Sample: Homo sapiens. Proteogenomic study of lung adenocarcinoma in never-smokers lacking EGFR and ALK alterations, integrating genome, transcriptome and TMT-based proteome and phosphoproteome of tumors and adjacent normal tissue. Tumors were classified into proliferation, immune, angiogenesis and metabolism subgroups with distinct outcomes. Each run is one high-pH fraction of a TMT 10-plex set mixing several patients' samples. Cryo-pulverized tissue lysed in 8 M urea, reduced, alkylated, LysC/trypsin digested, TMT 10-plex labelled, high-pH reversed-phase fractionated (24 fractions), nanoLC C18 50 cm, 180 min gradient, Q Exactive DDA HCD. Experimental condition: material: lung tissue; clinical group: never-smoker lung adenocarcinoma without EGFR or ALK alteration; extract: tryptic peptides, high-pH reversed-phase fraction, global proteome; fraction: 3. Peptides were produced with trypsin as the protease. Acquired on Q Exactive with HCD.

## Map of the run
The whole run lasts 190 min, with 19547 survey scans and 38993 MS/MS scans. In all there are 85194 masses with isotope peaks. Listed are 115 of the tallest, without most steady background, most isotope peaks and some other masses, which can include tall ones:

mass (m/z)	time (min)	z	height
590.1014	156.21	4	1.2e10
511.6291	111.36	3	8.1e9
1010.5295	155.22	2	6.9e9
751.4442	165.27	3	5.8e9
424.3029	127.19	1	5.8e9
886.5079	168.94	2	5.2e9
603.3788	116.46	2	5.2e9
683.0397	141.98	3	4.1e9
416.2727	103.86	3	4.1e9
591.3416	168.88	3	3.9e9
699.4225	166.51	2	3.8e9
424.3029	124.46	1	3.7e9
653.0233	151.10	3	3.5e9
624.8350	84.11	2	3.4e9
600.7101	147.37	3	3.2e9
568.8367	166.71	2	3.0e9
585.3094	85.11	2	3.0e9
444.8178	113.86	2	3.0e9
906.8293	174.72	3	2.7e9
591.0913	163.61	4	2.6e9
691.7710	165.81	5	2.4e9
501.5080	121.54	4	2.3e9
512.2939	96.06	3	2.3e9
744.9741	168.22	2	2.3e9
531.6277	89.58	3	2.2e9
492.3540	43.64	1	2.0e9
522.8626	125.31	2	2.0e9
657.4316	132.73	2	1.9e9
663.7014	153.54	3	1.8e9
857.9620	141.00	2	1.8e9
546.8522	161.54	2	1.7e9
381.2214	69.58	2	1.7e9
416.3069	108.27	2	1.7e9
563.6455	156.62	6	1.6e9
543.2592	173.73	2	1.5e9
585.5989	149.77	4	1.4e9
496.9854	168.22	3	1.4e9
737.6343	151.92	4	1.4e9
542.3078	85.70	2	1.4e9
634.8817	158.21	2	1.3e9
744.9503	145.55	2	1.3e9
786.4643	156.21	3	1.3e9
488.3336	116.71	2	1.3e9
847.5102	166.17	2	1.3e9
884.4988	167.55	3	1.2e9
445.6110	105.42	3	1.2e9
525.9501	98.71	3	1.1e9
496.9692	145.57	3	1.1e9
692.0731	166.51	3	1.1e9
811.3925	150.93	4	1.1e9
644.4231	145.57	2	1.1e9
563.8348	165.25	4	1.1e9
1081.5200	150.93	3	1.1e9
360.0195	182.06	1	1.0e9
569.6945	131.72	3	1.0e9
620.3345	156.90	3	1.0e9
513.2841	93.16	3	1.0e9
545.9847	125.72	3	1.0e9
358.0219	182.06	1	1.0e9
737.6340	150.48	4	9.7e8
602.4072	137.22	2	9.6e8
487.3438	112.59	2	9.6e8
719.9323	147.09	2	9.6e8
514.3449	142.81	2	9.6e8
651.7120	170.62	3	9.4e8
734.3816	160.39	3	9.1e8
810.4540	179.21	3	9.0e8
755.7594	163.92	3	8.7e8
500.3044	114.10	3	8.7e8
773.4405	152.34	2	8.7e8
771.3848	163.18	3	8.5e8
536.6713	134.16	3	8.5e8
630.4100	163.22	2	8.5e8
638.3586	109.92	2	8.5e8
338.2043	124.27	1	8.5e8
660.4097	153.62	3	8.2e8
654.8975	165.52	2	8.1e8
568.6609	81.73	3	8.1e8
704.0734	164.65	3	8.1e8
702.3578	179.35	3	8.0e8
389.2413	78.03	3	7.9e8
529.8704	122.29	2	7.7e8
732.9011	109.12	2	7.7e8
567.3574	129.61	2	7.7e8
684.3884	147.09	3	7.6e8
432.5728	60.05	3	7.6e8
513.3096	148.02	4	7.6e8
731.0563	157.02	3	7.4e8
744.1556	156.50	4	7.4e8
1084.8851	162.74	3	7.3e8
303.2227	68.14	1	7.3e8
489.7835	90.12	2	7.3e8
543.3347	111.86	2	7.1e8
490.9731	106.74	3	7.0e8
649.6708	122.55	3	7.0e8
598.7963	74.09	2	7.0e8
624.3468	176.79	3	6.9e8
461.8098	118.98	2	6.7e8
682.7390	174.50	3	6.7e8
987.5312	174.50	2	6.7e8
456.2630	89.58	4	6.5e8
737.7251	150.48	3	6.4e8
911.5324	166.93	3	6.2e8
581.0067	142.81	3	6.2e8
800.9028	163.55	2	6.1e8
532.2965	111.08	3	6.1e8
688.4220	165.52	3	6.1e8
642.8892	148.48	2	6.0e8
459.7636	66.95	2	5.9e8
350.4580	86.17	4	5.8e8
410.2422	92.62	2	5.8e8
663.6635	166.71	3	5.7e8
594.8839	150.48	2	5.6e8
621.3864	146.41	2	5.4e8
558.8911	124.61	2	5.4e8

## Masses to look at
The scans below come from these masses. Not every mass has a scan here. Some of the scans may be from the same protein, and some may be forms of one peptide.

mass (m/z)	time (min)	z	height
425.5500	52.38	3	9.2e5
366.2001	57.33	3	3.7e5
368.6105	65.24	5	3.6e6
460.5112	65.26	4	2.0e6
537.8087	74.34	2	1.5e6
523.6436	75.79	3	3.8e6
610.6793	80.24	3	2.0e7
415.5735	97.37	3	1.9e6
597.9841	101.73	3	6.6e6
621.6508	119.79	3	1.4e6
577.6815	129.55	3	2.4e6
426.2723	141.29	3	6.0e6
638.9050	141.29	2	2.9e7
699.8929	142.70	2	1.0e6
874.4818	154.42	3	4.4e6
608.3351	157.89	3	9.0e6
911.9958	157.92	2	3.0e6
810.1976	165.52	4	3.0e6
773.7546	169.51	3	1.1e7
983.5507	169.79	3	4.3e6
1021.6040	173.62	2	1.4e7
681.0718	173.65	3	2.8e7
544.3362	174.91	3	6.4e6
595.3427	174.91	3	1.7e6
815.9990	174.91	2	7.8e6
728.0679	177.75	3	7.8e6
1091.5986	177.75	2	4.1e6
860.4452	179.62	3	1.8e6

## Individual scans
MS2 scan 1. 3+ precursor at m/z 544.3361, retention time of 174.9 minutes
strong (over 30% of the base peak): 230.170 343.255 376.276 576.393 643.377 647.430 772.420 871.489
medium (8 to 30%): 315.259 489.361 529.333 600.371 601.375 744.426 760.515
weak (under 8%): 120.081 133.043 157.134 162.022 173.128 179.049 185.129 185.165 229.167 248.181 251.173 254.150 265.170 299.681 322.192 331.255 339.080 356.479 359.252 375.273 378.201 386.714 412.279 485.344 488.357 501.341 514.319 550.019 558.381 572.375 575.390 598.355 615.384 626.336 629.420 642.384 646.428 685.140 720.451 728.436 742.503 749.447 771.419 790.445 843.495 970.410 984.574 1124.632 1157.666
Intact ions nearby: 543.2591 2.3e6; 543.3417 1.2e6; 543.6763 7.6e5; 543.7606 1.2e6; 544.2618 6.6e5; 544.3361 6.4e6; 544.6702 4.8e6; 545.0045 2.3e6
Labelled peaks: 376.276 is y1 +K[TMT6plex], 489.361 is y2 +L, 576.393 is y3 +S, 647.430 is y4 +A, 760.515 is y5 +L, 343.255 is b1 +[TMT6plex]-L, 529.333 is b2 +W, 643.377 is b3 +N, 772.420 is b4 +E, 871.489 is b5 +V, 984.574 is b6 +L, 359.252 is y1-17, 558.381 is y3-18, 629.420 is y4-18, 742.503 is y5-18, 1124.632 is b8-18, 315.259 is a1, 501.341 is a2, 615.384 is a3, 744.426 is a4, 843.495 is a5, 157.134 is internal LA-28, 185.129 is internal LA, 230.170 is whole tag
Top candidate: [TMT6plex]-LWNEVLASLK[TMT6plex]
P(correct): 0.99
From: E3 ubiquitin-protein ligase UHRF1 (UHRF1, Q96T88)

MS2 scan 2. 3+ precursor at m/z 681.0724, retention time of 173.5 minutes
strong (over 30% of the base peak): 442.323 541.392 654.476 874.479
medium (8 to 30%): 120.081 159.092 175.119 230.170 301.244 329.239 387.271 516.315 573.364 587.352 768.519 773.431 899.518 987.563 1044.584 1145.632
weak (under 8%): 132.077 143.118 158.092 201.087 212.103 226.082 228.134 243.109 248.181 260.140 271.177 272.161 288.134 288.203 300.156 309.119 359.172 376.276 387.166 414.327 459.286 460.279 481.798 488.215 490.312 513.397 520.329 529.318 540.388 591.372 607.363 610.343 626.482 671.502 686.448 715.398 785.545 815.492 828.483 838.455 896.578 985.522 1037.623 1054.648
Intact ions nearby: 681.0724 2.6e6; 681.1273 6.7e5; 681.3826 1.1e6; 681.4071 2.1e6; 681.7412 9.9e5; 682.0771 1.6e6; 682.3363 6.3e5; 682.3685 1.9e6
Labelled peaks: 175.119 is y1 +R, 288.203 is y2 +L, 387.271 is y3 +V, 516.315 is y4 +E, 587.352 is y5 +A, 773.431 is y6 +W, 874.479 is y7 +T, 987.563 is y8 +I, 1044.584 is y9 +G, 1145.632 is y10 +T, 329.239 is b1 +[TMT6plex]-V, 442.323 is b2 +L, 541.392 is b3 +V, 654.476 is b4 +L, 768.519 is b5 +N, 896.578 is b6 +Q, 1054.648 is b8 +TG, 158.092 is y1-17, 271.177 is y2-17, 1037.623 is b8-17, 301.244 is a1, 414.327 is a2, 513.397 is a3, 626.482 is a4, 201.087 is internal AE, 228.134 is internal LN, 243.109 is internal NQ, 260.140 is internal TW-28, 272.161 is internal TGI, 288.134 is internal TW, 300.156 is internal AEV, 359.172 is internal TWA, 387.166 is internal WAE, 488.215 is internal TWAE, 159.092 is immonium W, 230.170 is whole tag
Top candidate: [TMT6plex]-VLVLNQTGITWAEVLR
P(correct): 0.99
From: Tubulin-specific chaperone E (TBCE, Q15813)

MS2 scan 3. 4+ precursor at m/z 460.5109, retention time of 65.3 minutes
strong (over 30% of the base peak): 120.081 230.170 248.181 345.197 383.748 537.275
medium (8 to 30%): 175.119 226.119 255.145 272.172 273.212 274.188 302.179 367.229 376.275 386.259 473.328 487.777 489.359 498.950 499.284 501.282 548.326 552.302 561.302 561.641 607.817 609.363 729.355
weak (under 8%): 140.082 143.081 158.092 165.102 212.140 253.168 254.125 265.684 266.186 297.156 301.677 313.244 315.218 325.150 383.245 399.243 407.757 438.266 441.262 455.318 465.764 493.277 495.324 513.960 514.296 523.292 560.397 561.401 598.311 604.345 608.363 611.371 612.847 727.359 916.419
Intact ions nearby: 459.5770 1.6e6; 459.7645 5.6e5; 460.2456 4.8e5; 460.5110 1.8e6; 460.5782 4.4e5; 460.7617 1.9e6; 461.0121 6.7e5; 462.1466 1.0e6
Labelled peaks: 175.119 is y1 +R, 272.172 is y2 +P, 315.218 is y3(2+) +K[TMT6plex], 383.748 is y4(2+) +H, 441.262 is y5(2+) +D, 548.326 is y7(2+) +TL, 612.847 is y8(2+) +E, 498.950 is y10(3+) +NR, 345.197 is b1 +[TMT6plex]-D, 537.275 is b7(2+), 523.292 is b9(3+) +HK[TMT6plex], 158.092 is y1-17, 255.145 is y2-17, 598.311 is b3-17, 727.359 is b4-17, 455.318 is internal K[TMT6plex]P, 495.324 is internal HK[TMT6plex], 230.170 is whole tag, 499.284 is y10(3+) M+1
Top candidate: [TMT6plex]-DNRETLDHK[TMT6plex]PR
P(correct): 0.99
From: Dolichyl-diphosphooligosaccharide--protein glycosyltransferase subunit STT3B (STT3B, Q8TCJ2)

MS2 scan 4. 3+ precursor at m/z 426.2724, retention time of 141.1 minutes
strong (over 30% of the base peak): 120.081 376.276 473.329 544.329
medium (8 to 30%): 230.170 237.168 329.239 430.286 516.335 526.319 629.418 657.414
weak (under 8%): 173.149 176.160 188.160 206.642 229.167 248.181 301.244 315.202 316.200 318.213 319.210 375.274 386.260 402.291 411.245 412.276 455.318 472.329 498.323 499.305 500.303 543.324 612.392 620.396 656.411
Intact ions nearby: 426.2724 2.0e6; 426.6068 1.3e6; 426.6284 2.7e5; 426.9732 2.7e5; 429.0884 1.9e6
Labelled peaks: 376.276 is y1 +K[TMT6plex], 473.329 is y2 +P, 237.168 is y2(2+), 620.396 is y3 +F, 329.239 is b1 +[TMT6plex]-V, 430.286 is b2 +T, 544.329 is b3 +N, 657.414 is b4 +I, 455.318 is y2-18, 412.276 is b2-18, 526.319 is b3-18, 301.244 is a1, 402.291 is a2, 516.335 is a3, 629.418 is a4, 120.081 is immonium F, 230.170 is whole tag
Top candidate: [TMT6plex]-VTNIFPK[TMT6plex]
P(correct): 0.99
From: Dolichyl-diphosphooligosaccharide--protein glycosyltransferase subunit STT3B (STT3B, Q8TCJ2)

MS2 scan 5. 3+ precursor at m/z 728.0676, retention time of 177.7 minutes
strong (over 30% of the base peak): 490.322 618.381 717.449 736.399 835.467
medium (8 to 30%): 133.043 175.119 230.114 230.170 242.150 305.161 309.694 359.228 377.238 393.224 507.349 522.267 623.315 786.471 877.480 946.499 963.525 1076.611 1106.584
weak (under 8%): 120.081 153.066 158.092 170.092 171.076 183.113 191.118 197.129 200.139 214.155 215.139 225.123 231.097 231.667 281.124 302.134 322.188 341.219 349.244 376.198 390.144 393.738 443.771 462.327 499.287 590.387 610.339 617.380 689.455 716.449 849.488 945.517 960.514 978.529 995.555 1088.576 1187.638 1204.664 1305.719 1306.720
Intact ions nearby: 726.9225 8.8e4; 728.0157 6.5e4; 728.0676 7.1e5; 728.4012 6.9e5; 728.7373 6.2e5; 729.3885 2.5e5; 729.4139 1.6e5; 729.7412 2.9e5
Labelled peaks: 175.119 is y1 +R, 322.188 is y2 +F, 393.224 is y3 +A, 522.267 is y4 +E, 623.315 is y5 +T, 736.399 is y6 +L, 835.467 is y7 +V, 963.525 is y8 +Q, 1076.611 is y9 +L, 1204.664 is y10 +Q, 1305.719 is y11 +T, 377.238 is b1 +[TMT6plex]-F, 490.322 is b2 +I, 618.381 is b3 +Q, 717.449 is b4 +V, 877.480 is b5 +C[Carbamidomethyl], 978.529 is b6 +T, 1106.584 is b7 +Q, 158.092 is y1-17, 305.161 is y2-17, 376.198 is y3-17, 945.517 is y8-18, 946.499 is y8-17, 1187.638 is y10-17, 960.514 is b6-18, 1088.576 is b7-18, 349.244 is a1, 462.327 is a2, 590.387 is a3, 689.455 is a4, 849.488 is a5, 197.129 is internal LT-18, 214.155 is internal IQ-28, 215.139 is internal LT, 230.114 is internal TQ, 231.097 is internal TE, 242.150 is internal IQ, 302.134 is internal TEA, 341.219 is internal IQV, 390.144 is internal C[Carbamidomethyl]TQ, 120.081 is immonium F, 133.043 is immonium C(cam), 230.170 is whole tag, 1306.720 is y11 M+1
Top candidate: [TMT6plex]-FIQVC[Carbamidomethyl]TQLQVLTEAFR
P(correct): 0.99
From: Peflin (PEF1, Q9UBV8)

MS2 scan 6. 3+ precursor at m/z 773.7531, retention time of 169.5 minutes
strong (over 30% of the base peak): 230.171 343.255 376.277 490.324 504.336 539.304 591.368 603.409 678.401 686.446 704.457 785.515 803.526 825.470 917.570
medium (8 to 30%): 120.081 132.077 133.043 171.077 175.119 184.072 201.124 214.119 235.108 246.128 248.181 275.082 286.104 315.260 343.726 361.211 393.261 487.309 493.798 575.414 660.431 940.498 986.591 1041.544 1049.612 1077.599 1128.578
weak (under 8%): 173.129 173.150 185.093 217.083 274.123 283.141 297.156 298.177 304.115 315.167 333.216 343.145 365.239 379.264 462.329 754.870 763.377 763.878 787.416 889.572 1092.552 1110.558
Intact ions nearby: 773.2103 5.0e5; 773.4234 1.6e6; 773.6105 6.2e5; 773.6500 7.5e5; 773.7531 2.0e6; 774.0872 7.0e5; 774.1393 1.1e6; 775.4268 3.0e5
Labelled peaks: 376.277 is y1 +K[TMT6plex], 504.336 is y2 +Q, 591.368 is y3 +S, 678.401 is y4 +S, 825.470 is y5 +F, 940.498 is y6 +D, 1041.544 is y7 +T, 1128.578 is y8 +S, 343.255 is b1 +[TMT6plex]-I, 490.324 is b2 +F, 603.409 is b3 +I, 704.457 is b4 +T, 803.526 is b5 +V, 917.570 is b6 +N, 1077.599 is b7 +C[Carbamidomethyl], 487.309 is y2-17, 1110.558 is y8-18, 686.446 is b4-18, 785.515 is b5-18, 315.260 is a1, 462.329 is a2, 575.414 is a3, 889.572 is a6, 1049.612 is a7, 173.129 is internal TV-28, 201.124 is internal TV, 214.119 is internal VN, 217.083 is internal TD, 235.108 is internal FS, 246.128 is internal C[Carbamidomethyl]L-28, 274.123 is internal C[Carbamidomethyl]L, 275.082 is internal NC[Carbamidomethyl], 286.104 is internal STD-18, 297.156 is internal TVN-18, 304.115 is internal STD, 315.167 is internal TVN, 120.081 is immonium F, 133.043 is immonium C(cam), 230.171 is whole tag
Top candidate: [TMT6plex]-IFITVNC[Carbamidomethyl]LSTDFSSQK[TMT6plex] at M+1
P(correct): 0.99
From: Grainyhead-like protein 2 homolog (GRHL2, Q6ISB3)

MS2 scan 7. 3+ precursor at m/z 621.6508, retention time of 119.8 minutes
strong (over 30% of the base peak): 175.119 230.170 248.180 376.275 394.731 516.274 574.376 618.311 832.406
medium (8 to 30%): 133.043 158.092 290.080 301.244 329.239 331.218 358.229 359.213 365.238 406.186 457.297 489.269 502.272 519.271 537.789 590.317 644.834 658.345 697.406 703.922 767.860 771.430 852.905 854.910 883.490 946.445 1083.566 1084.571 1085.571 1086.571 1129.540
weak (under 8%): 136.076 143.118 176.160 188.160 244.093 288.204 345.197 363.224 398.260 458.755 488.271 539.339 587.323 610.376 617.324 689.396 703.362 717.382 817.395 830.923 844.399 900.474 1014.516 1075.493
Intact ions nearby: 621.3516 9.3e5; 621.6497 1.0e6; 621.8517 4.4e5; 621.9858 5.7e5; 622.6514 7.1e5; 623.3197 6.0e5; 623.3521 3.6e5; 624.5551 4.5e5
Labelled peaks: 175.119 is y1 +R, 406.186 is y3 +C[Carbamidomethyl]A, 519.271 is y4 +I, 394.731 is y6(2+) +LR, 516.274 is y8(2+) +NE, 767.860 is y12(2+), 329.239 is b1 +[TMT6plex]-V, 489.269 is b2 +C[Carbamidomethyl], 618.311 is b3 +E, 717.382 is b4 +V, 832.406 is b5 +D, 946.445 is b6 +N, 1075.493 is b7 +E, 158.092 is y1-17, 658.345 is y5-17, 771.430 is y6-17, 900.474 is y7-17, 1014.516 is y8-17, 1129.540 is y9-17, 301.244 is a1, 590.317 is a3, 244.093 is internal NE, 290.080 is internal C[Carbamidomethyl]E, 133.043 is immonium C(cam), 230.170 is whole tag
Top candidate: [TMT6plex]-VC[Carbamidomethyl]EVDNELRIC[Carbamidomethyl]AR
P(correct): 0.99
From: Deoxynucleoside triphosphate triphosphohydrolase SAMHD1 (SAMHD1, Q9Y3Z3)

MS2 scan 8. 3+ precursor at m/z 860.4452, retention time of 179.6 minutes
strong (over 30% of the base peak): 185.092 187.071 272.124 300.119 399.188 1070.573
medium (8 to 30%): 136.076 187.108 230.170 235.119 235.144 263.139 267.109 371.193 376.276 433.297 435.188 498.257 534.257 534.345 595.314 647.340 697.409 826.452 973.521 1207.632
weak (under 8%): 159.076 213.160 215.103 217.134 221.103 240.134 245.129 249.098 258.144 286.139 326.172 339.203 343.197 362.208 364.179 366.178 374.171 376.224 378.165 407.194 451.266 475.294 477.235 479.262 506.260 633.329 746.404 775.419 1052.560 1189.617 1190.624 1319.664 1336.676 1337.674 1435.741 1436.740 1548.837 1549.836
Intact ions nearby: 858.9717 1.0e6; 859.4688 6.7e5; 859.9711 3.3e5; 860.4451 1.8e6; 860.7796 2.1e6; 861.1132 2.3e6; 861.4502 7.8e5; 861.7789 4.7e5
Labelled peaks: 376.276 is y1 +K[TMT6plex], 433.297 is y2 +G, 534.345 is y3 +T, 697.409 is y4 +Y, 826.452 is y5 +E, 973.521 is y6 +F, 1070.573 is y7 +P, 1207.632 is y8 +H, 1336.676 is y9 +E, 1435.741 is y10 +V, 1548.837 is y11 +L, 185.092 is b2 +[Acetyl]-AA, 300.119 is b3 +D, 399.188 is b4 +V, 498.257 is b5 +V, 1052.560 is y7-18, 1189.617 is y8-18, 595.314 is y8-18(2+), 272.124 is a3, 371.193 is a4, 159.076 is internal TG, 187.071 is internal AD, 187.108 is internal DV-28, 213.160 is internal VL, 215.103 is internal DV, 217.134 is internal PF-28, 235.119 is internal HP, 235.144 is internal VY-28, 245.129 is internal PF, 249.098 is internal EH-18, 263.139 is internal VY, 267.109 is internal EH, 286.139 is internal ADV, 362.208 is internal VYV, 366.178 is internal VEH, 374.171 is internal PFE, 376.224 is internal YVL, 378.165 is internal DVY, 435.188 is internal GDVY, 475.294 is internal VYVL, 477.235 is internal DVYV, 479.262 is internal LVEH, 136.076 is immonium Y, 230.170 is whole tag, 1190.624 is y8-18 M+1, 1337.674 is y9 M+1, 1436.740 is y10 M+1, 1549.836 is y11 M+1
Top candidate: [Acetyl]-AADVVGDVYVLVEHPFEYTGK[TMT6plex]
P(correct): 0.99
From: Rho GTPase-activating protein 27 (ARHGAP27, Q6ZUM4)

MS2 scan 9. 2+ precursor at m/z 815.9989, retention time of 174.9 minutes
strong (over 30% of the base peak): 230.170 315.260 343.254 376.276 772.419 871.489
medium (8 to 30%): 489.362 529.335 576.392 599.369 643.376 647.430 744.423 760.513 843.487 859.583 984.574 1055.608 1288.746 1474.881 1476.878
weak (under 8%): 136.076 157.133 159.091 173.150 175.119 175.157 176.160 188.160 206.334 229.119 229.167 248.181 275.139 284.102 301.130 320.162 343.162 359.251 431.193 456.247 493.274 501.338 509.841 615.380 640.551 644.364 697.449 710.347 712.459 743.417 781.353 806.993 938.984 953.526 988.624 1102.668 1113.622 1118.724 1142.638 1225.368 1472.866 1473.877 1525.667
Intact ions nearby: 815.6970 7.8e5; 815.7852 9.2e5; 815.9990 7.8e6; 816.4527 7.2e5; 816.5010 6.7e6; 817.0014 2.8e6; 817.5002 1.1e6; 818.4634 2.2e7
Same neutral mass as scan 1, at another charge and at about the same time. Recurring here: that scan's b4, b5, b6, y1, y2, y3, y4 and y5.
Labelled peaks: 376.276 is y1 +K[TMT6plex], 489.362 is y2 +L, 576.392 is y3 +S, 647.430 is y4 +A, 760.513 is y5 +L, 859.583 is y6 +V, 988.624 is y7 +E, 1102.668 is y8 +N, 1288.746 is y9 +W, 343.254 is b1 +[TMT6plex]-L, 529.335 is b2 +W, 643.376 is b3 +N, 772.419 is b4 +E, 871.489 is b5 +V, 984.574 is b6 +L, 1055.608 is b7 +A, 1142.638 is b8 +S, 359.251 is y1-17, 315.260 is a1, 501.338 is a2, 615.380 is a3, 744.423 is a4, 806.993 is precursor-18(2+), 229.119 is internal EV, 301.130 is internal WN, 343.162 is internal NEV, 456.247 is internal NEVL, 159.091 is immonium W, 230.170 is whole tag
Top candidate: [TMT6plex]-LWNEVLASLK[TMT6plex]
P(correct): 0.99
From: E3 ubiquitin-protein ligase UHRF1 (UHRF1, Q96T88)

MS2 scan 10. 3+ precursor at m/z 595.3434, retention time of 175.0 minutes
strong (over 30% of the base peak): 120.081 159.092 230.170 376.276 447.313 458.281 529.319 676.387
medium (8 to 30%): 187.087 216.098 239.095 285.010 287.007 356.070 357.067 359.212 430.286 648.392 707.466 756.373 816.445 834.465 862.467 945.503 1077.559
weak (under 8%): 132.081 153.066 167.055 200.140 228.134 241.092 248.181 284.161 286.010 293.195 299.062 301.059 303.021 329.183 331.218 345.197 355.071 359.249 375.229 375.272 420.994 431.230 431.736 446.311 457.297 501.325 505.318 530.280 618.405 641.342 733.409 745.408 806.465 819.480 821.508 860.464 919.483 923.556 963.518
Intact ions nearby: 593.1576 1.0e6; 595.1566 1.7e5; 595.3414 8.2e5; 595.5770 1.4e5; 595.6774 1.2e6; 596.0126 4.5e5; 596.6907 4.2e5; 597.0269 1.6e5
Labelled peaks: 376.276 is y1 +K[TMT6plex], 447.313 is y2 +A, 707.466 is y4 +LF, 821.508 is y5 +N, 359.212 is b1 +[TMT6plex]-E, 458.281 is b2 +V, 529.319 is b3 +A, 676.387 is b4 +F, 862.467 is b5 +W, 963.518 is b6 +T, 1077.559 is b7 +N, 359.249 is y1-17, 945.503 is b6-18, 331.218 is a1, 430.286 is a2, 501.325 is a3, 648.392 is a4, 200.140 is internal NL-28, 216.098 is internal TN, 228.134 is internal NL, 329.183 is internal TNL, 120.081 is immonium F, 159.092 is immonium W, 230.170 is whole tag
Top candidate: [TMT6plex]-EVAFWTNLFAK[TMT6plex]
P(correct): 0.99
From: Liver carboxylesterase 1 (CES1, P23141)

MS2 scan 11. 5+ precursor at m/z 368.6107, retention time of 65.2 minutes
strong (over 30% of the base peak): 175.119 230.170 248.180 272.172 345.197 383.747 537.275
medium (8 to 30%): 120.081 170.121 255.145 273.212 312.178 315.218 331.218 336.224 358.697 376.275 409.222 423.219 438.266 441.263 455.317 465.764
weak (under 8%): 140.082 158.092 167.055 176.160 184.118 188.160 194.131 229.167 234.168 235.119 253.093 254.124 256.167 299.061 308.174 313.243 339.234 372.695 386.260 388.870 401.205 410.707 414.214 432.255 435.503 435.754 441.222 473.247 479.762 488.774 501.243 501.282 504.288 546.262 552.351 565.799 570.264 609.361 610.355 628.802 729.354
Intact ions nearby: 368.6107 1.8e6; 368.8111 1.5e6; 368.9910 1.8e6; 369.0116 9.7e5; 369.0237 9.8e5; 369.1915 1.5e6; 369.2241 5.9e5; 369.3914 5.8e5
Same neutral mass as scan 3, in a different charge state and at about the same time. Recurring here: that scan's b1, b7(2+), y1, y2, y3(2+), y4(2+) and y5(2+).
Labelled peaks: 175.119 is y1 +R, 272.172 is y2 +P, 315.218 is y3(2+) +K[TMT6plex], 383.747 is y4(2+) +H, 256.167 is y4(3+), 441.263 is y5(2+) +D, 345.197 is b1 +[TMT6plex]-D, 308.174 is b3(2+) +NR, 372.695 is b4(2+) +E, 423.219 is b5(2+) +T, 479.762 is b6(2+) +L, 537.275 is b7(2+) +D, 158.092 is y1-17, 255.145 is y2-17, 432.255 is y5-18(2+), 414.214 is b5-18(2+), 501.243 is internal NRET, 610.355 is internal DHK[TMT6plex], 230.170 is whole tag
Top candidate: [TMT6plex]-DNRETLDHK[TMT6plex]PR
P(correct): 0.99
From: Dolichyl-diphosphooligosaccharide--protein glycosyltransferase subunit STT3B (STT3B, Q8TCJ2)

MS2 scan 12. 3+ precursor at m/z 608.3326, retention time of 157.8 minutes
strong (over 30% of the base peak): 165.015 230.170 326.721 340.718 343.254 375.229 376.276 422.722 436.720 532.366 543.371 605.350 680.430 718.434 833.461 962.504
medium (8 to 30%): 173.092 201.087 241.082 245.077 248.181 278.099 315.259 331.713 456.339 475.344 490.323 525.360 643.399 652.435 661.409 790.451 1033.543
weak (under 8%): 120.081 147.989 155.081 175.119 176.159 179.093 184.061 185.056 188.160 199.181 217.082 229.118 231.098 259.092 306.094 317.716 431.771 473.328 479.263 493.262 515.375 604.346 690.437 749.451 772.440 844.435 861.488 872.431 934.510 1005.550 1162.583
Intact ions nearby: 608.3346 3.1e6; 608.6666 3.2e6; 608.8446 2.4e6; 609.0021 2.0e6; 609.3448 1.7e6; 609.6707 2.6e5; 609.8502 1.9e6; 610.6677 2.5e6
Labelled peaks: 376.276 is y1 +K[TMT6plex], 475.344 is y2 +V, 532.366 is y3 +G, 661.409 is y4 +E, 790.451 is y5 +E, 861.488 is y6 +A, 343.254 is b1 +[TMT6plex]-I, 490.323 is b2 +F, 605.350 is b3 +D, 718.434 is b4 +I, 833.461 is b5 +D, 962.504 is b6 +E, 1033.543 is b7 +A, 1162.583 is b8 +E, 643.399 is y4-18, 772.440 is y5-18, 315.259 is a1, 690.437 is a4, 934.510 is a6, 1005.550 is a7, 173.092 is internal EA-28, 201.087 is internal EA, 217.082 is internal DE-28, 229.118 is internal DI, 231.098 is internal EE-28, 241.082 is internal EE-18, 245.077 is internal DE, 259.092 is internal EE, 120.081 is immonium F, 230.170 is whole tag
Top candidate: [TMT6plex]-IFDIDEAEEGVK[TMT6plex]
P(correct): 0.99
From: Eukaryotic translation initiation factor 2 subunit 2 (EIF2S2, P20042)

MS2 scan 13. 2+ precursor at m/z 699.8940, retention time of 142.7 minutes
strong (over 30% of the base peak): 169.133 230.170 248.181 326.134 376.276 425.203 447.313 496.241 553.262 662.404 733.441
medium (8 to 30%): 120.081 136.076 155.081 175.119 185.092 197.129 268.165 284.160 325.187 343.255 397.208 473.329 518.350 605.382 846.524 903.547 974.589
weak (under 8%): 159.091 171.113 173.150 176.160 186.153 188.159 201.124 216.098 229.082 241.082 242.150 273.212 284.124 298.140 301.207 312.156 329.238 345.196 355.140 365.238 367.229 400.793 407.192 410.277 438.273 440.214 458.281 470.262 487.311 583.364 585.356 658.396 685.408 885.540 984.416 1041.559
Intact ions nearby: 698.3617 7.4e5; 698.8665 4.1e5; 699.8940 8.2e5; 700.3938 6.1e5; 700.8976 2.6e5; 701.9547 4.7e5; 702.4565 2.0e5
Labelled peaks: 376.276 is y1 +K[TMT6plex], 447.313 is y2 +A, 518.350 is y3 +A, 605.382 is y4 +S, 662.404 is y5 +G, 733.441 is y6 +A, 846.524 is y7 +I, 903.547 is y8 +G, 974.589 is y9 +A, 229.082 is b2 +[Acetyl]-AD, 326.134 is b3 +P, 425.203 is b4 +V, 496.241 is b5 +A, 553.262 is b6 +G, 885.540 is y8-18, 407.192 is b4-18, 298.140 is a3, 397.208 is a4, 169.133 is internal PV-28, 171.113 is internal VA, 197.129 is internal PV, 216.098 is internal AGS, 242.150 is internal AGI, 268.165 is internal PVA, 312.156 is internal DPV, 325.187 is internal PVAG, 438.273 is internal PVAGI, 230.170 is whole tag
Top candidate: [Acetyl]-ADPVAGIAGSAAK[TMT6plex]
P(correct): 0.99
From: GAS2-like protein 1 (GAS2L1, Q99501)

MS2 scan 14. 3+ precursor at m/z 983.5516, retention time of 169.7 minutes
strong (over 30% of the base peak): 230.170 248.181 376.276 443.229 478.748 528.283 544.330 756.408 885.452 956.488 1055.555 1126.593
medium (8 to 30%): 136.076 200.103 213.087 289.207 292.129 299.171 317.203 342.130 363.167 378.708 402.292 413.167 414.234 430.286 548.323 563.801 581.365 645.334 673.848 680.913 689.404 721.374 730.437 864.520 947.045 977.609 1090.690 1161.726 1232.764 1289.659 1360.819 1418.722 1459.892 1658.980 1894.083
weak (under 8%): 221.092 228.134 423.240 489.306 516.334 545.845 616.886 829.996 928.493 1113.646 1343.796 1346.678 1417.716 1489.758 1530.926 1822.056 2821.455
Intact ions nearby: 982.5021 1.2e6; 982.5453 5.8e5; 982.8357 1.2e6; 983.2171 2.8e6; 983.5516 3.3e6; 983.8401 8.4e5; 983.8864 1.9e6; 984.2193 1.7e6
Labelled peaks: 376.276 is y1 +K[TMT6plex], 1658.980 is y11, 829.996 is y11(2+), 317.203 is b1 +[TMT6plex]-S, 1289.659 is b10, 1346.678 is b11 +G, 289.207 is a1, 136.076 is immonium Y, 230.170 is whole tag
Top candidate: [TMT6plex]-SPC[Carbamidomethyl]LTALDTTGK[TMT6plex]AVYTLTYGK[TMT6plex] at M+1
P(correct): 0.15
Next best: [TMT6plex]-SLDRVLEAHLRGAEVLYSLAAAHAR at M+1, probability 0.15; other, probability 0.70
The fragments do not clearly separate these candidates.
From: Disco-interacting protein 2 homolog A (DIP2A, Q14689), if the peptide is right

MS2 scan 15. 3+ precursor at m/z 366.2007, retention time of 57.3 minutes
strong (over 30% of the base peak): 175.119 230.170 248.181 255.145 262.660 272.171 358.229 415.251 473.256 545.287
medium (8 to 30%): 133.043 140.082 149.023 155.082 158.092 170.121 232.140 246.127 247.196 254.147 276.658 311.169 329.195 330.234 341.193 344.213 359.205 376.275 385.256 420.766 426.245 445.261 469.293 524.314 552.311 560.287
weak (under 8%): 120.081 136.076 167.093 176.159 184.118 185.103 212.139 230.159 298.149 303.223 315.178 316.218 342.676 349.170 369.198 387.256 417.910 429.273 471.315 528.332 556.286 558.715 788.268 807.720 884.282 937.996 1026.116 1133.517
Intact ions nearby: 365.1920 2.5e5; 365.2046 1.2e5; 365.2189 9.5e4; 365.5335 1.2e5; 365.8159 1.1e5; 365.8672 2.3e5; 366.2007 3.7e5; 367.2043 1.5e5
Labelled peaks: 175.119 is y1 +R, 272.171 is y2 +P, 385.256 is y3 +L, 545.287 is y4 +C[Carbamidomethyl], 358.229 is b1 +[TMT6plex]-Q, 415.251 is b2 +G, 552.311 is b3 +H, 276.658 is b3(2+), 158.092 is y1-17, 255.145 is y2-17, 330.234 is a1, 387.256 is a2, 524.314 is a3, 133.043 is immonium C(cam), 230.170 is whole tag
Top candidate: [TMT6plex]-QGHC[Carbamidomethyl]LPR
P(correct): 0.98
From: Extracellular matrix organizing protein FRAS1 (FRAS1, Q86XX4)

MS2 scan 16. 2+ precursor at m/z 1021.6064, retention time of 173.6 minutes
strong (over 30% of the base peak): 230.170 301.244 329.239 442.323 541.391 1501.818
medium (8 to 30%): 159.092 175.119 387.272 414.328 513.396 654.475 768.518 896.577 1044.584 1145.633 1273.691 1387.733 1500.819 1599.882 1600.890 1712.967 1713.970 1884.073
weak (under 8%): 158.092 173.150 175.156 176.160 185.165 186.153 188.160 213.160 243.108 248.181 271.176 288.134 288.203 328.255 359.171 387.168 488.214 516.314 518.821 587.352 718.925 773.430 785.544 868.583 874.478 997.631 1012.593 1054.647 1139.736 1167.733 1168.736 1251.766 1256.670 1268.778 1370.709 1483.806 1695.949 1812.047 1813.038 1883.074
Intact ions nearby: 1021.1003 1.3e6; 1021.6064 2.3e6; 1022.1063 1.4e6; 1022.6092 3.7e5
Labelled peaks: 175.119 is y1 +R, 288.203 is y2 +L, 387.272 is y3 +V, 516.314 is y4 +E, 587.352 is y5 +A, 773.430 is y6 +W, 874.478 is y7 +T, 1044.584 is y9 +GI, 1145.633 is y10 +T, 1273.691 is y11 +Q, 1387.733 is y12 +N, 1500.819 is y13 +L, 1599.882 is y14 +V, 1712.967 is y15 +L, 329.239 is b1 +[TMT6plex]-V, 442.323 is b2 +L, 541.391 is b3 +V, 654.475 is b4 +L, 768.518 is b5 +N, 896.577 is b6 +Q, 997.631 is b7 +T, 1054.647 is b8 +G, 1167.733 is b9 +I, 1268.778 is b10 +T, 158.092 is y1-17, 271.176 is y2-17, 1256.670 is y11-17, 1370.709 is y12-17, 1695.949 is y15-17, 301.244 is a1, 414.328 is a2, 513.396 is a3, 868.583 is a6, 1139.736 is a9, 1012.593 is precursor-17(2+), 185.165 is internal LV-28, 213.160 is internal LV, 243.108 is internal NQ, 288.134 is internal TW, 359.171 is internal TWA, 387.168 is internal WAE, 488.214 is internal TWAE, 159.092 is immonium W, 230.170 is whole tag, 1168.736 is b9 M+1, 1501.818 is y13 M+1, 1600.890 is y14 M+1, 1713.970 is y15 M+1
Top candidate: [TMT6plex]-VLVLNQTGITWAEVLR at M+1
P(correct): 0.99
From: Tubulin-specific chaperone E (TBCE, Q15813)

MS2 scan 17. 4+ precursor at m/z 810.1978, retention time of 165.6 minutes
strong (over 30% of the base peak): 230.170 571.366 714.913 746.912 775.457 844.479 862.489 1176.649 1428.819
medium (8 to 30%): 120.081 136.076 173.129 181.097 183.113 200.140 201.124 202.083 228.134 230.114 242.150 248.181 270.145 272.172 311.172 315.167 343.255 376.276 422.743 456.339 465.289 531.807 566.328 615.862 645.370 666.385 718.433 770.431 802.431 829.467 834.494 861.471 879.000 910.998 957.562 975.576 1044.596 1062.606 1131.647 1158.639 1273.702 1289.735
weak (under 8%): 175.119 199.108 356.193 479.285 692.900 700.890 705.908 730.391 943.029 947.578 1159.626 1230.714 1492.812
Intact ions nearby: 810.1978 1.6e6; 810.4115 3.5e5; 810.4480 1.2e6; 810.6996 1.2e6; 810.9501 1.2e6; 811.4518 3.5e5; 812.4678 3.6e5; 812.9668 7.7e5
Labelled peaks: 175.119 is y1 +R, 272.172 is y2 +P, 1492.812 is y11, 746.912 is y11(2+), 861.471 is y13(2+) +TQ, 910.998 is y14(2+) +V, 343.255 is b1 +[TMT6plex]-L, 456.339 is b2 +L, 571.366 is b3 +D, 718.433 is b4 +F, 775.457 is b5 +G, 862.489 is b6 +S, 975.576 is b7 +L, 1062.606 is b8 +S, 1176.649 is b9 +N, 1289.735 is b10 +L, 356.193 is y3-17, 1131.647 is y8-64, 1230.714 is y9-64, 1428.819 is y11-64, 714.913 is y11-64(2+), 802.431 is y12-17(2+), 829.467 is y13-64(2+), 879.000 is y14-64(2+), 844.479 is b6-18, 957.562 is b7-18, 1044.596 is b8-18, 1158.639 is b9-18, 1159.626 is b9-17, 834.494 is a6, 947.578 is a7, 173.129 is internal SL-28, 181.097 is internal PT-18, 183.113 is internal SL-18, 199.108 is internal PT, 200.140 is internal NL-28, 201.124 is internal SL, 202.083 is internal SN, 228.134 is internal NL, 230.114 is internal TQ, 242.150 is internal LQ, 315.167 is internal LSN, 120.081 is immonium F, 230.170 is whole tag
Top candidate: [TMT6plex]-LLDFGSLSNLQVTQPTVGM[Oxidation]NFK[TMT6plex]TPR
P(correct): 0.99
From: Small ribosomal subunit protein eS17 (RPS17, P08708)

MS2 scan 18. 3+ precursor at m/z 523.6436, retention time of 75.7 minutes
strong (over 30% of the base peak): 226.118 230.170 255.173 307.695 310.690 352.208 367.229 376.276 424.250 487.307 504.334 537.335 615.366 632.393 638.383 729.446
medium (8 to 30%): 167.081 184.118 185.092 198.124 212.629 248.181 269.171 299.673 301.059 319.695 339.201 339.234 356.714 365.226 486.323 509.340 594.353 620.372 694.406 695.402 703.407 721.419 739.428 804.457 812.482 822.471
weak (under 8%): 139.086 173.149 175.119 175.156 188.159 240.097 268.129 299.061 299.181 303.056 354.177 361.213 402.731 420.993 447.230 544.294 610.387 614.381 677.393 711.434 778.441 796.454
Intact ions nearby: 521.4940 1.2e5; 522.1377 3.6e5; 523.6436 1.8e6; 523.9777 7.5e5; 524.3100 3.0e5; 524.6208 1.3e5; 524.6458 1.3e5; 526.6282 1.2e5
Labelled peaks: 376.276 is y1 +K[TMT6plex], 504.334 is y2 +Q, 632.393 is y3 +Q, 729.446 is y4 +P, 365.226 is y4(2+), 367.229 is b1 +[TMT6plex]-H, 184.118 is b1(2+), 424.250 is b2 +G, 212.629 is b2(2+), 537.335 is b3 +L, 269.171 is b3(2+), 638.383 is b4 +T, 319.695 is b4(2+), 739.428 is b5 +T, 486.323 is y2-18, 487.307 is y2-17, 614.381 is y3-18, 615.366 is y3-17, 711.434 is y4-18, 356.714 is y4-17(2+), 812.482 is y5-18, 620.372 is b4-18, 310.690 is b4-18(2+), 721.419 is b5-18, 361.213 is b5-18(2+), 822.471 is b6-18, 339.234 is a1, 509.340 is a3, 610.387 is a4, 198.124 is internal PQ-28, 226.118 is internal PQ, 354.177 is internal PQQ, 230.170 is whole tag
Top candidate: [TMT6plex]-HGLTTTPQQK[TMT6plex]
P(correct): 0.99
From: FYVE, RhoGEF and PH domain-containing protein 4 (FGD4, Q96M96)

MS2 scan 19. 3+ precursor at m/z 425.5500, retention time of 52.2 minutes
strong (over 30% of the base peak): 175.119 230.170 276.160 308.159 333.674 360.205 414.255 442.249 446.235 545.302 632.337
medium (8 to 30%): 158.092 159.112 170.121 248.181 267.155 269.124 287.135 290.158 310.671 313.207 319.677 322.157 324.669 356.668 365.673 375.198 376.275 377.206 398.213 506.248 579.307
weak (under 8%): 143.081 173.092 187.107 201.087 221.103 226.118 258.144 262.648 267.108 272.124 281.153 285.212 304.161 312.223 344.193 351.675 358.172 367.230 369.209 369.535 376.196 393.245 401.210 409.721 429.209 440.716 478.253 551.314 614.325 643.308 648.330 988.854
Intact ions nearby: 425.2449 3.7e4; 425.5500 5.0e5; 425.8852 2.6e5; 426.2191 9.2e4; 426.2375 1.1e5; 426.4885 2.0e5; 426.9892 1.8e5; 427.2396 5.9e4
Labelled peaks: 175.119 is y1 +R, 304.161 is y2 +E, 375.198 is y3 +A, 446.235 is y4 +A, 545.302 is y5 +V, 632.337 is y6 +S, 377.206 is b1 +[TMT6plex]-M[Oxidation], 506.248 is b2 +E, 643.308 is b3 +H, 322.157 is b3(2+), 365.673 is b4(2+) +S, 158.092 is y1-17, 287.135 is y2-17, 358.172 is y3-17, 429.209 is y4-17, 614.325 is y6-18, 308.159 is y6-17(2+), 376.196 is y7-18(2+), 440.716 is y8-18(2+), 442.249 is b2-64, 579.307 is b3-64, 356.668 is b4-18(2+), 478.253 is a2, 143.081 is internal AA, 159.112 is internal SV-28, 173.092 is internal AE-28, 187.107 is internal SV, 201.087 is internal AE, 258.144 is internal SVA, 267.108 is internal EH, 272.124 is internal AAE, 230.170 is whole tag
Top candidate: [TMT6plex]-M[Oxidation]EHSVAAER
P(correct): 0.99
From: Acyl-coenzyme A thioesterase 11 (ACOT11, Q8WXI4)

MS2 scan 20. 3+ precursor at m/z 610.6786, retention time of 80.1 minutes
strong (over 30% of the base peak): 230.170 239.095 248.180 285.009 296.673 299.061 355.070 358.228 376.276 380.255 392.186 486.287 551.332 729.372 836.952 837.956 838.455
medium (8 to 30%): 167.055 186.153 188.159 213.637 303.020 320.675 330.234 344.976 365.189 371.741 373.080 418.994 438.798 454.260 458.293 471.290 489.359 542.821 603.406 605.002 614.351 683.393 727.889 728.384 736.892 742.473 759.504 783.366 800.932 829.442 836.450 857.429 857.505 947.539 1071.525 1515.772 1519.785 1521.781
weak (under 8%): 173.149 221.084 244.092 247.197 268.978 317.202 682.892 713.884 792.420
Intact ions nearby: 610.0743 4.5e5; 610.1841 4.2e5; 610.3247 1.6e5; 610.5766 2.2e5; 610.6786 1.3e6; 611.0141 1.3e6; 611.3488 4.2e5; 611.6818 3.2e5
Labelled peaks: 376.276 is y1 +K[TMT6plex], 489.359 is y2 +I, 603.406 is y3 +N, 759.504 is y4 +R, 380.255 is y4(2+), 551.332 is y7(2+) +QVD, 358.228 is b1 +[TMT6plex]-Q, 486.287 is b2 +Q, 614.351 is b3 +Q, 729.372 is b4 +D, 857.429 is b5 +Q, 1071.525 is b7 +VD, 742.473 is y4-17, 371.741 is y4-17(2+), 857.505 is y5-17, 542.821 is y7-17(2+), 728.384 is y10-17(2+), 330.234 is a1, 458.293 is a2, 605.002 is precursor-17(3+), 230.170 is whole tag
Top candidate: [TMT6plex]-QQQDQVDRNIK[TMT6plex]
P(correct): 0.99
From: Non-POU domain-containing octamer-binding protein (NONO, Q15233)

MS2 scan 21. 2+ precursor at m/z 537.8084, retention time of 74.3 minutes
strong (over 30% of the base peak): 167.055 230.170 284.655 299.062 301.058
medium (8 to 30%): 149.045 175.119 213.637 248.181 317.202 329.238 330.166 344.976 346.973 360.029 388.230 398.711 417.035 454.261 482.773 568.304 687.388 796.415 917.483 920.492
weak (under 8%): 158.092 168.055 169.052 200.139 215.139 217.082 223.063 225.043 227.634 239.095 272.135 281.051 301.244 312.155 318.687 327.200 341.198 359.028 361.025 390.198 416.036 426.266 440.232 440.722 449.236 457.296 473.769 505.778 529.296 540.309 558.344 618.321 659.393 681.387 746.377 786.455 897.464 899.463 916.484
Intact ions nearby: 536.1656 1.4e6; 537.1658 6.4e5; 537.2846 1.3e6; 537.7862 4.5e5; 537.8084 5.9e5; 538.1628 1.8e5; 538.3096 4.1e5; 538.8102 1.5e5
Labelled peaks: 175.119 is y1 +R, 388.230 is y3 +VN, 618.321 is y5 +TE, 746.377 is y6 +Q, 329.238 is b1 +[TMT6plex]-V, 457.296 is b2 +Q, 558.344 is b3 +T, 687.388 is b4 +E, 786.455 is b5 +V, 158.092 is y1-17, 272.135 is y2-17, 301.244 is a1, 659.393 is a4, 529.296 is precursor-17(2+), 230.170 is whole tag
Top candidate: [TMT6plex]-VQTEVNR
P(correct): 0.90
From: Golgin-45 (BLZF1, Q9H2G9)

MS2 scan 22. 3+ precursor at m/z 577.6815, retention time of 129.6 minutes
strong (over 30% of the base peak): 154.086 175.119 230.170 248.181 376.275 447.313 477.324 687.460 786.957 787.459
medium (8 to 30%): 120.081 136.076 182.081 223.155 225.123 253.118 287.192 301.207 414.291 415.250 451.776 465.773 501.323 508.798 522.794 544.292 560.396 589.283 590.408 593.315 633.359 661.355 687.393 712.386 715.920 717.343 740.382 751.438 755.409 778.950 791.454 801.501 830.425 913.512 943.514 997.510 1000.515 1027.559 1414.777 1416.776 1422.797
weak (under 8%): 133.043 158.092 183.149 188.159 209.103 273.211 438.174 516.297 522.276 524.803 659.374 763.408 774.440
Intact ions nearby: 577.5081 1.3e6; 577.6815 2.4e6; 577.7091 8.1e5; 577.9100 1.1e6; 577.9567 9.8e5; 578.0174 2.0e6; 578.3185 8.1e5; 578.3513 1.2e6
Labelled peaks: 376.275 is y1 +K[TMT6plex], 477.324 is y2 +T, 590.408 is y3 +L, 687.460 is y4 +P, 801.501 is y5 +N, 659.374 is y9(2+), 715.920 is y10(2+) +L, 301.207 is b1 +[TMT6plex]-A, 414.291 is b2 +L, 501.323 is b3 +S, 661.355 is b4 +C[Carbamidomethyl], 774.440 is b5 +L, 465.773 is b6(2+) +R, 522.794 is b7(2+) +N, 287.192 is y3-17(2+), 913.512 is b6-17, 1027.559 is b7-17, 273.211 is a1, 633.359 is a4, 133.043 is immonium C(cam), 230.170 is whole tag
Top candidate: [TMT6plex]-ALSC[Carbamidomethyl]LRNPLTK[TMT6plex]
P(correct): 0.99
From: Tubulin-specific chaperone E (TBCE, Q15813)

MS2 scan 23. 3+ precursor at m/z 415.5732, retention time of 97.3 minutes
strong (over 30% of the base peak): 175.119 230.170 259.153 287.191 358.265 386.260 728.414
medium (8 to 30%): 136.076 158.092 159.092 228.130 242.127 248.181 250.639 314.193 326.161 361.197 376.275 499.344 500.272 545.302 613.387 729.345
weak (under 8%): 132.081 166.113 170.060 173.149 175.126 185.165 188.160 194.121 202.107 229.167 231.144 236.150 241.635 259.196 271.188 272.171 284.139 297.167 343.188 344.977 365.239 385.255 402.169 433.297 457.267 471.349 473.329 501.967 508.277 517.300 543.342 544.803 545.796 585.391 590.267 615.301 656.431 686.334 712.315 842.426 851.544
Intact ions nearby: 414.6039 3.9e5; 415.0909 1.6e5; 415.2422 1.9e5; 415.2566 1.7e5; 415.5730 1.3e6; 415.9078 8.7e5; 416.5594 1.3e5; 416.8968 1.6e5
Labelled peaks: 175.119 is y1 +R, 166.113 is y2(2+) +R, 517.300 is y3 +W, 259.153 is y3(2+), 287.191 is b1 +[TMT6plex]-G, 386.260 is b2 +V, 499.344 is b3 +I, 613.387 is b4 +N, 728.414 is b5 +D, 158.092 is y1-17, 314.193 is y2-17, 500.272 is y3-17, 250.639 is y3-17(2+), 615.301 is y4-17, 729.345 is y5-17, 842.426 is y6-17, 259.196 is a1, 358.265 is a2, 471.349 is a3, 585.391 is a4, 343.188 is internal WR, 159.092 is immonium W, 230.170 is whole tag
Top candidate: [TMT6plex]-GVINDWRR
P(correct): 0.99
From: Phosducin-like protein (PDCL, Q13371)

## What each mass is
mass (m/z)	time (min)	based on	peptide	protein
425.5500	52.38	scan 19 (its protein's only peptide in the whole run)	[TMT6plex]-M[Oxidation]EHSVAAER	ACOT11 (rests on one peptide)
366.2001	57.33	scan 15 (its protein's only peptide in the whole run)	[TMT6plex]-QGHC[Carbamidomethyl]LPR	FRAS1 (rests on one peptide)
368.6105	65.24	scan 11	[TMT6plex]-DNRETLDHK[TMT6plex]PR	STT3B
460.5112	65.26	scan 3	[TMT6plex]-DNRETLDHK[TMT6plex]PR	STT3B
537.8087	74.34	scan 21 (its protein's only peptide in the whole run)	[TMT6plex]-VQTEVNR	BLZF1 (rests on one peptide)
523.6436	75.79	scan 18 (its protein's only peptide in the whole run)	[TMT6plex]-HGLTTTPQQK[TMT6plex]	FGD4 (rests on one peptide)
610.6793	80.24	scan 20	[TMT6plex]-QQQDQVDRNIK[TMT6plex]	NONO
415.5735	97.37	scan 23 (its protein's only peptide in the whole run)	[TMT6plex]-GVINDWRR	PDCL (rests on one peptide)
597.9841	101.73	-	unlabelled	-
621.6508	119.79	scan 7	[TMT6plex]-VC[Carbamidomethyl]EVDNELRIC[Carbamidomethyl]AR	SAMHD1
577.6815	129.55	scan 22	[TMT6plex]-ALSC[Carbamidomethyl]LRNPLTK[TMT6plex]	TBCE
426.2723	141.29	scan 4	[TMT6plex]-VTNIFPK[TMT6plex]	STT3B
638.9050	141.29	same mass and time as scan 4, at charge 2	[TMT6plex]-VTNIFPK[TMT6plex]	STT3B
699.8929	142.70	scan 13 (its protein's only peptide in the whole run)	[Acetyl]-ADPVAGIAGSAAK[TMT6plex]	GAS2L1 (rests on one peptide)
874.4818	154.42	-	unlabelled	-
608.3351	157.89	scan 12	[TMT6plex]-IFDIDEAEEGVK[TMT6plex]	EIF2S2
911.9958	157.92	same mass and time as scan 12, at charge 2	[TMT6plex]-IFDIDEAEEGVK[TMT6plex]	EIF2S2
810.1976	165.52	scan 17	[TMT6plex]-LLDFGSLSNLQVTQPTVGM[Oxidation]NFK[TMT6plex]TPR	RPS17
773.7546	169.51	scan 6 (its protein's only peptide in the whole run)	[TMT6plex]-IFITVNC[Carbamidomethyl]LSTDFSSQK[TMT6plex] at M+1	GRHL2 (rests on one peptide)
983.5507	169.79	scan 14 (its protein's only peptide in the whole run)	[TMT6plex]-SPC[Carbamidomethyl]LTALDTTGK[TMT6plex]AVYTLTYGK[TMT6plex] at M+1 (only a guess)	DIP2A, if the peptide is right (rests on one peptide)
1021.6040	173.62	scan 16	[TMT6plex]-VLVLNQTGITWAEVLR at M+1	TBCE
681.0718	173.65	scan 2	[TMT6plex]-VLVLNQTGITWAEVLR	TBCE
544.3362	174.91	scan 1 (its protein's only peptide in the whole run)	[TMT6plex]-LWNEVLASLK[TMT6plex]	UHRF1 (rests on one peptide)
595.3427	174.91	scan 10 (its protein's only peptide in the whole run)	[TMT6plex]-EVAFWTNLFAK[TMT6plex]	CES1 (rests on one peptide)
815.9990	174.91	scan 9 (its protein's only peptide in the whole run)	[TMT6plex]-LWNEVLASLK[TMT6plex]	UHRF1 (rests on one peptide)
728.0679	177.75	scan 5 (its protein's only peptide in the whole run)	[TMT6plex]-FIQVC[Carbamidomethyl]TQLQVLTEAFR	PEF1 (rests on one peptide)
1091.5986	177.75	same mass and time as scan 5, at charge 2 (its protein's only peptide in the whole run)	[TMT6plex]-FIQVC[Carbamidomethyl]TQLQVLTEAFR	PEF1 (rests on one peptide)
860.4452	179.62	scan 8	[Acetyl]-AADVVGDVYVLVEHPFEYTGK[TMT6plex]	ARHGAP27

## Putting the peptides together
- Scans 2, 16 and 22: 2 peptides of Tubulin-specific chaperone E (TBCE, Q15813). These scans cover residues 208-223 and 336-346 of its 527 residues.
- Scans 3, 4 and 11: 2 peptides of Dolichyl-diphosphooligosaccharide--protein glycosyltransferase subunit STT3B (STT3B, Q8TCJ2). These scans cover residues 776-793 of its 826 residues.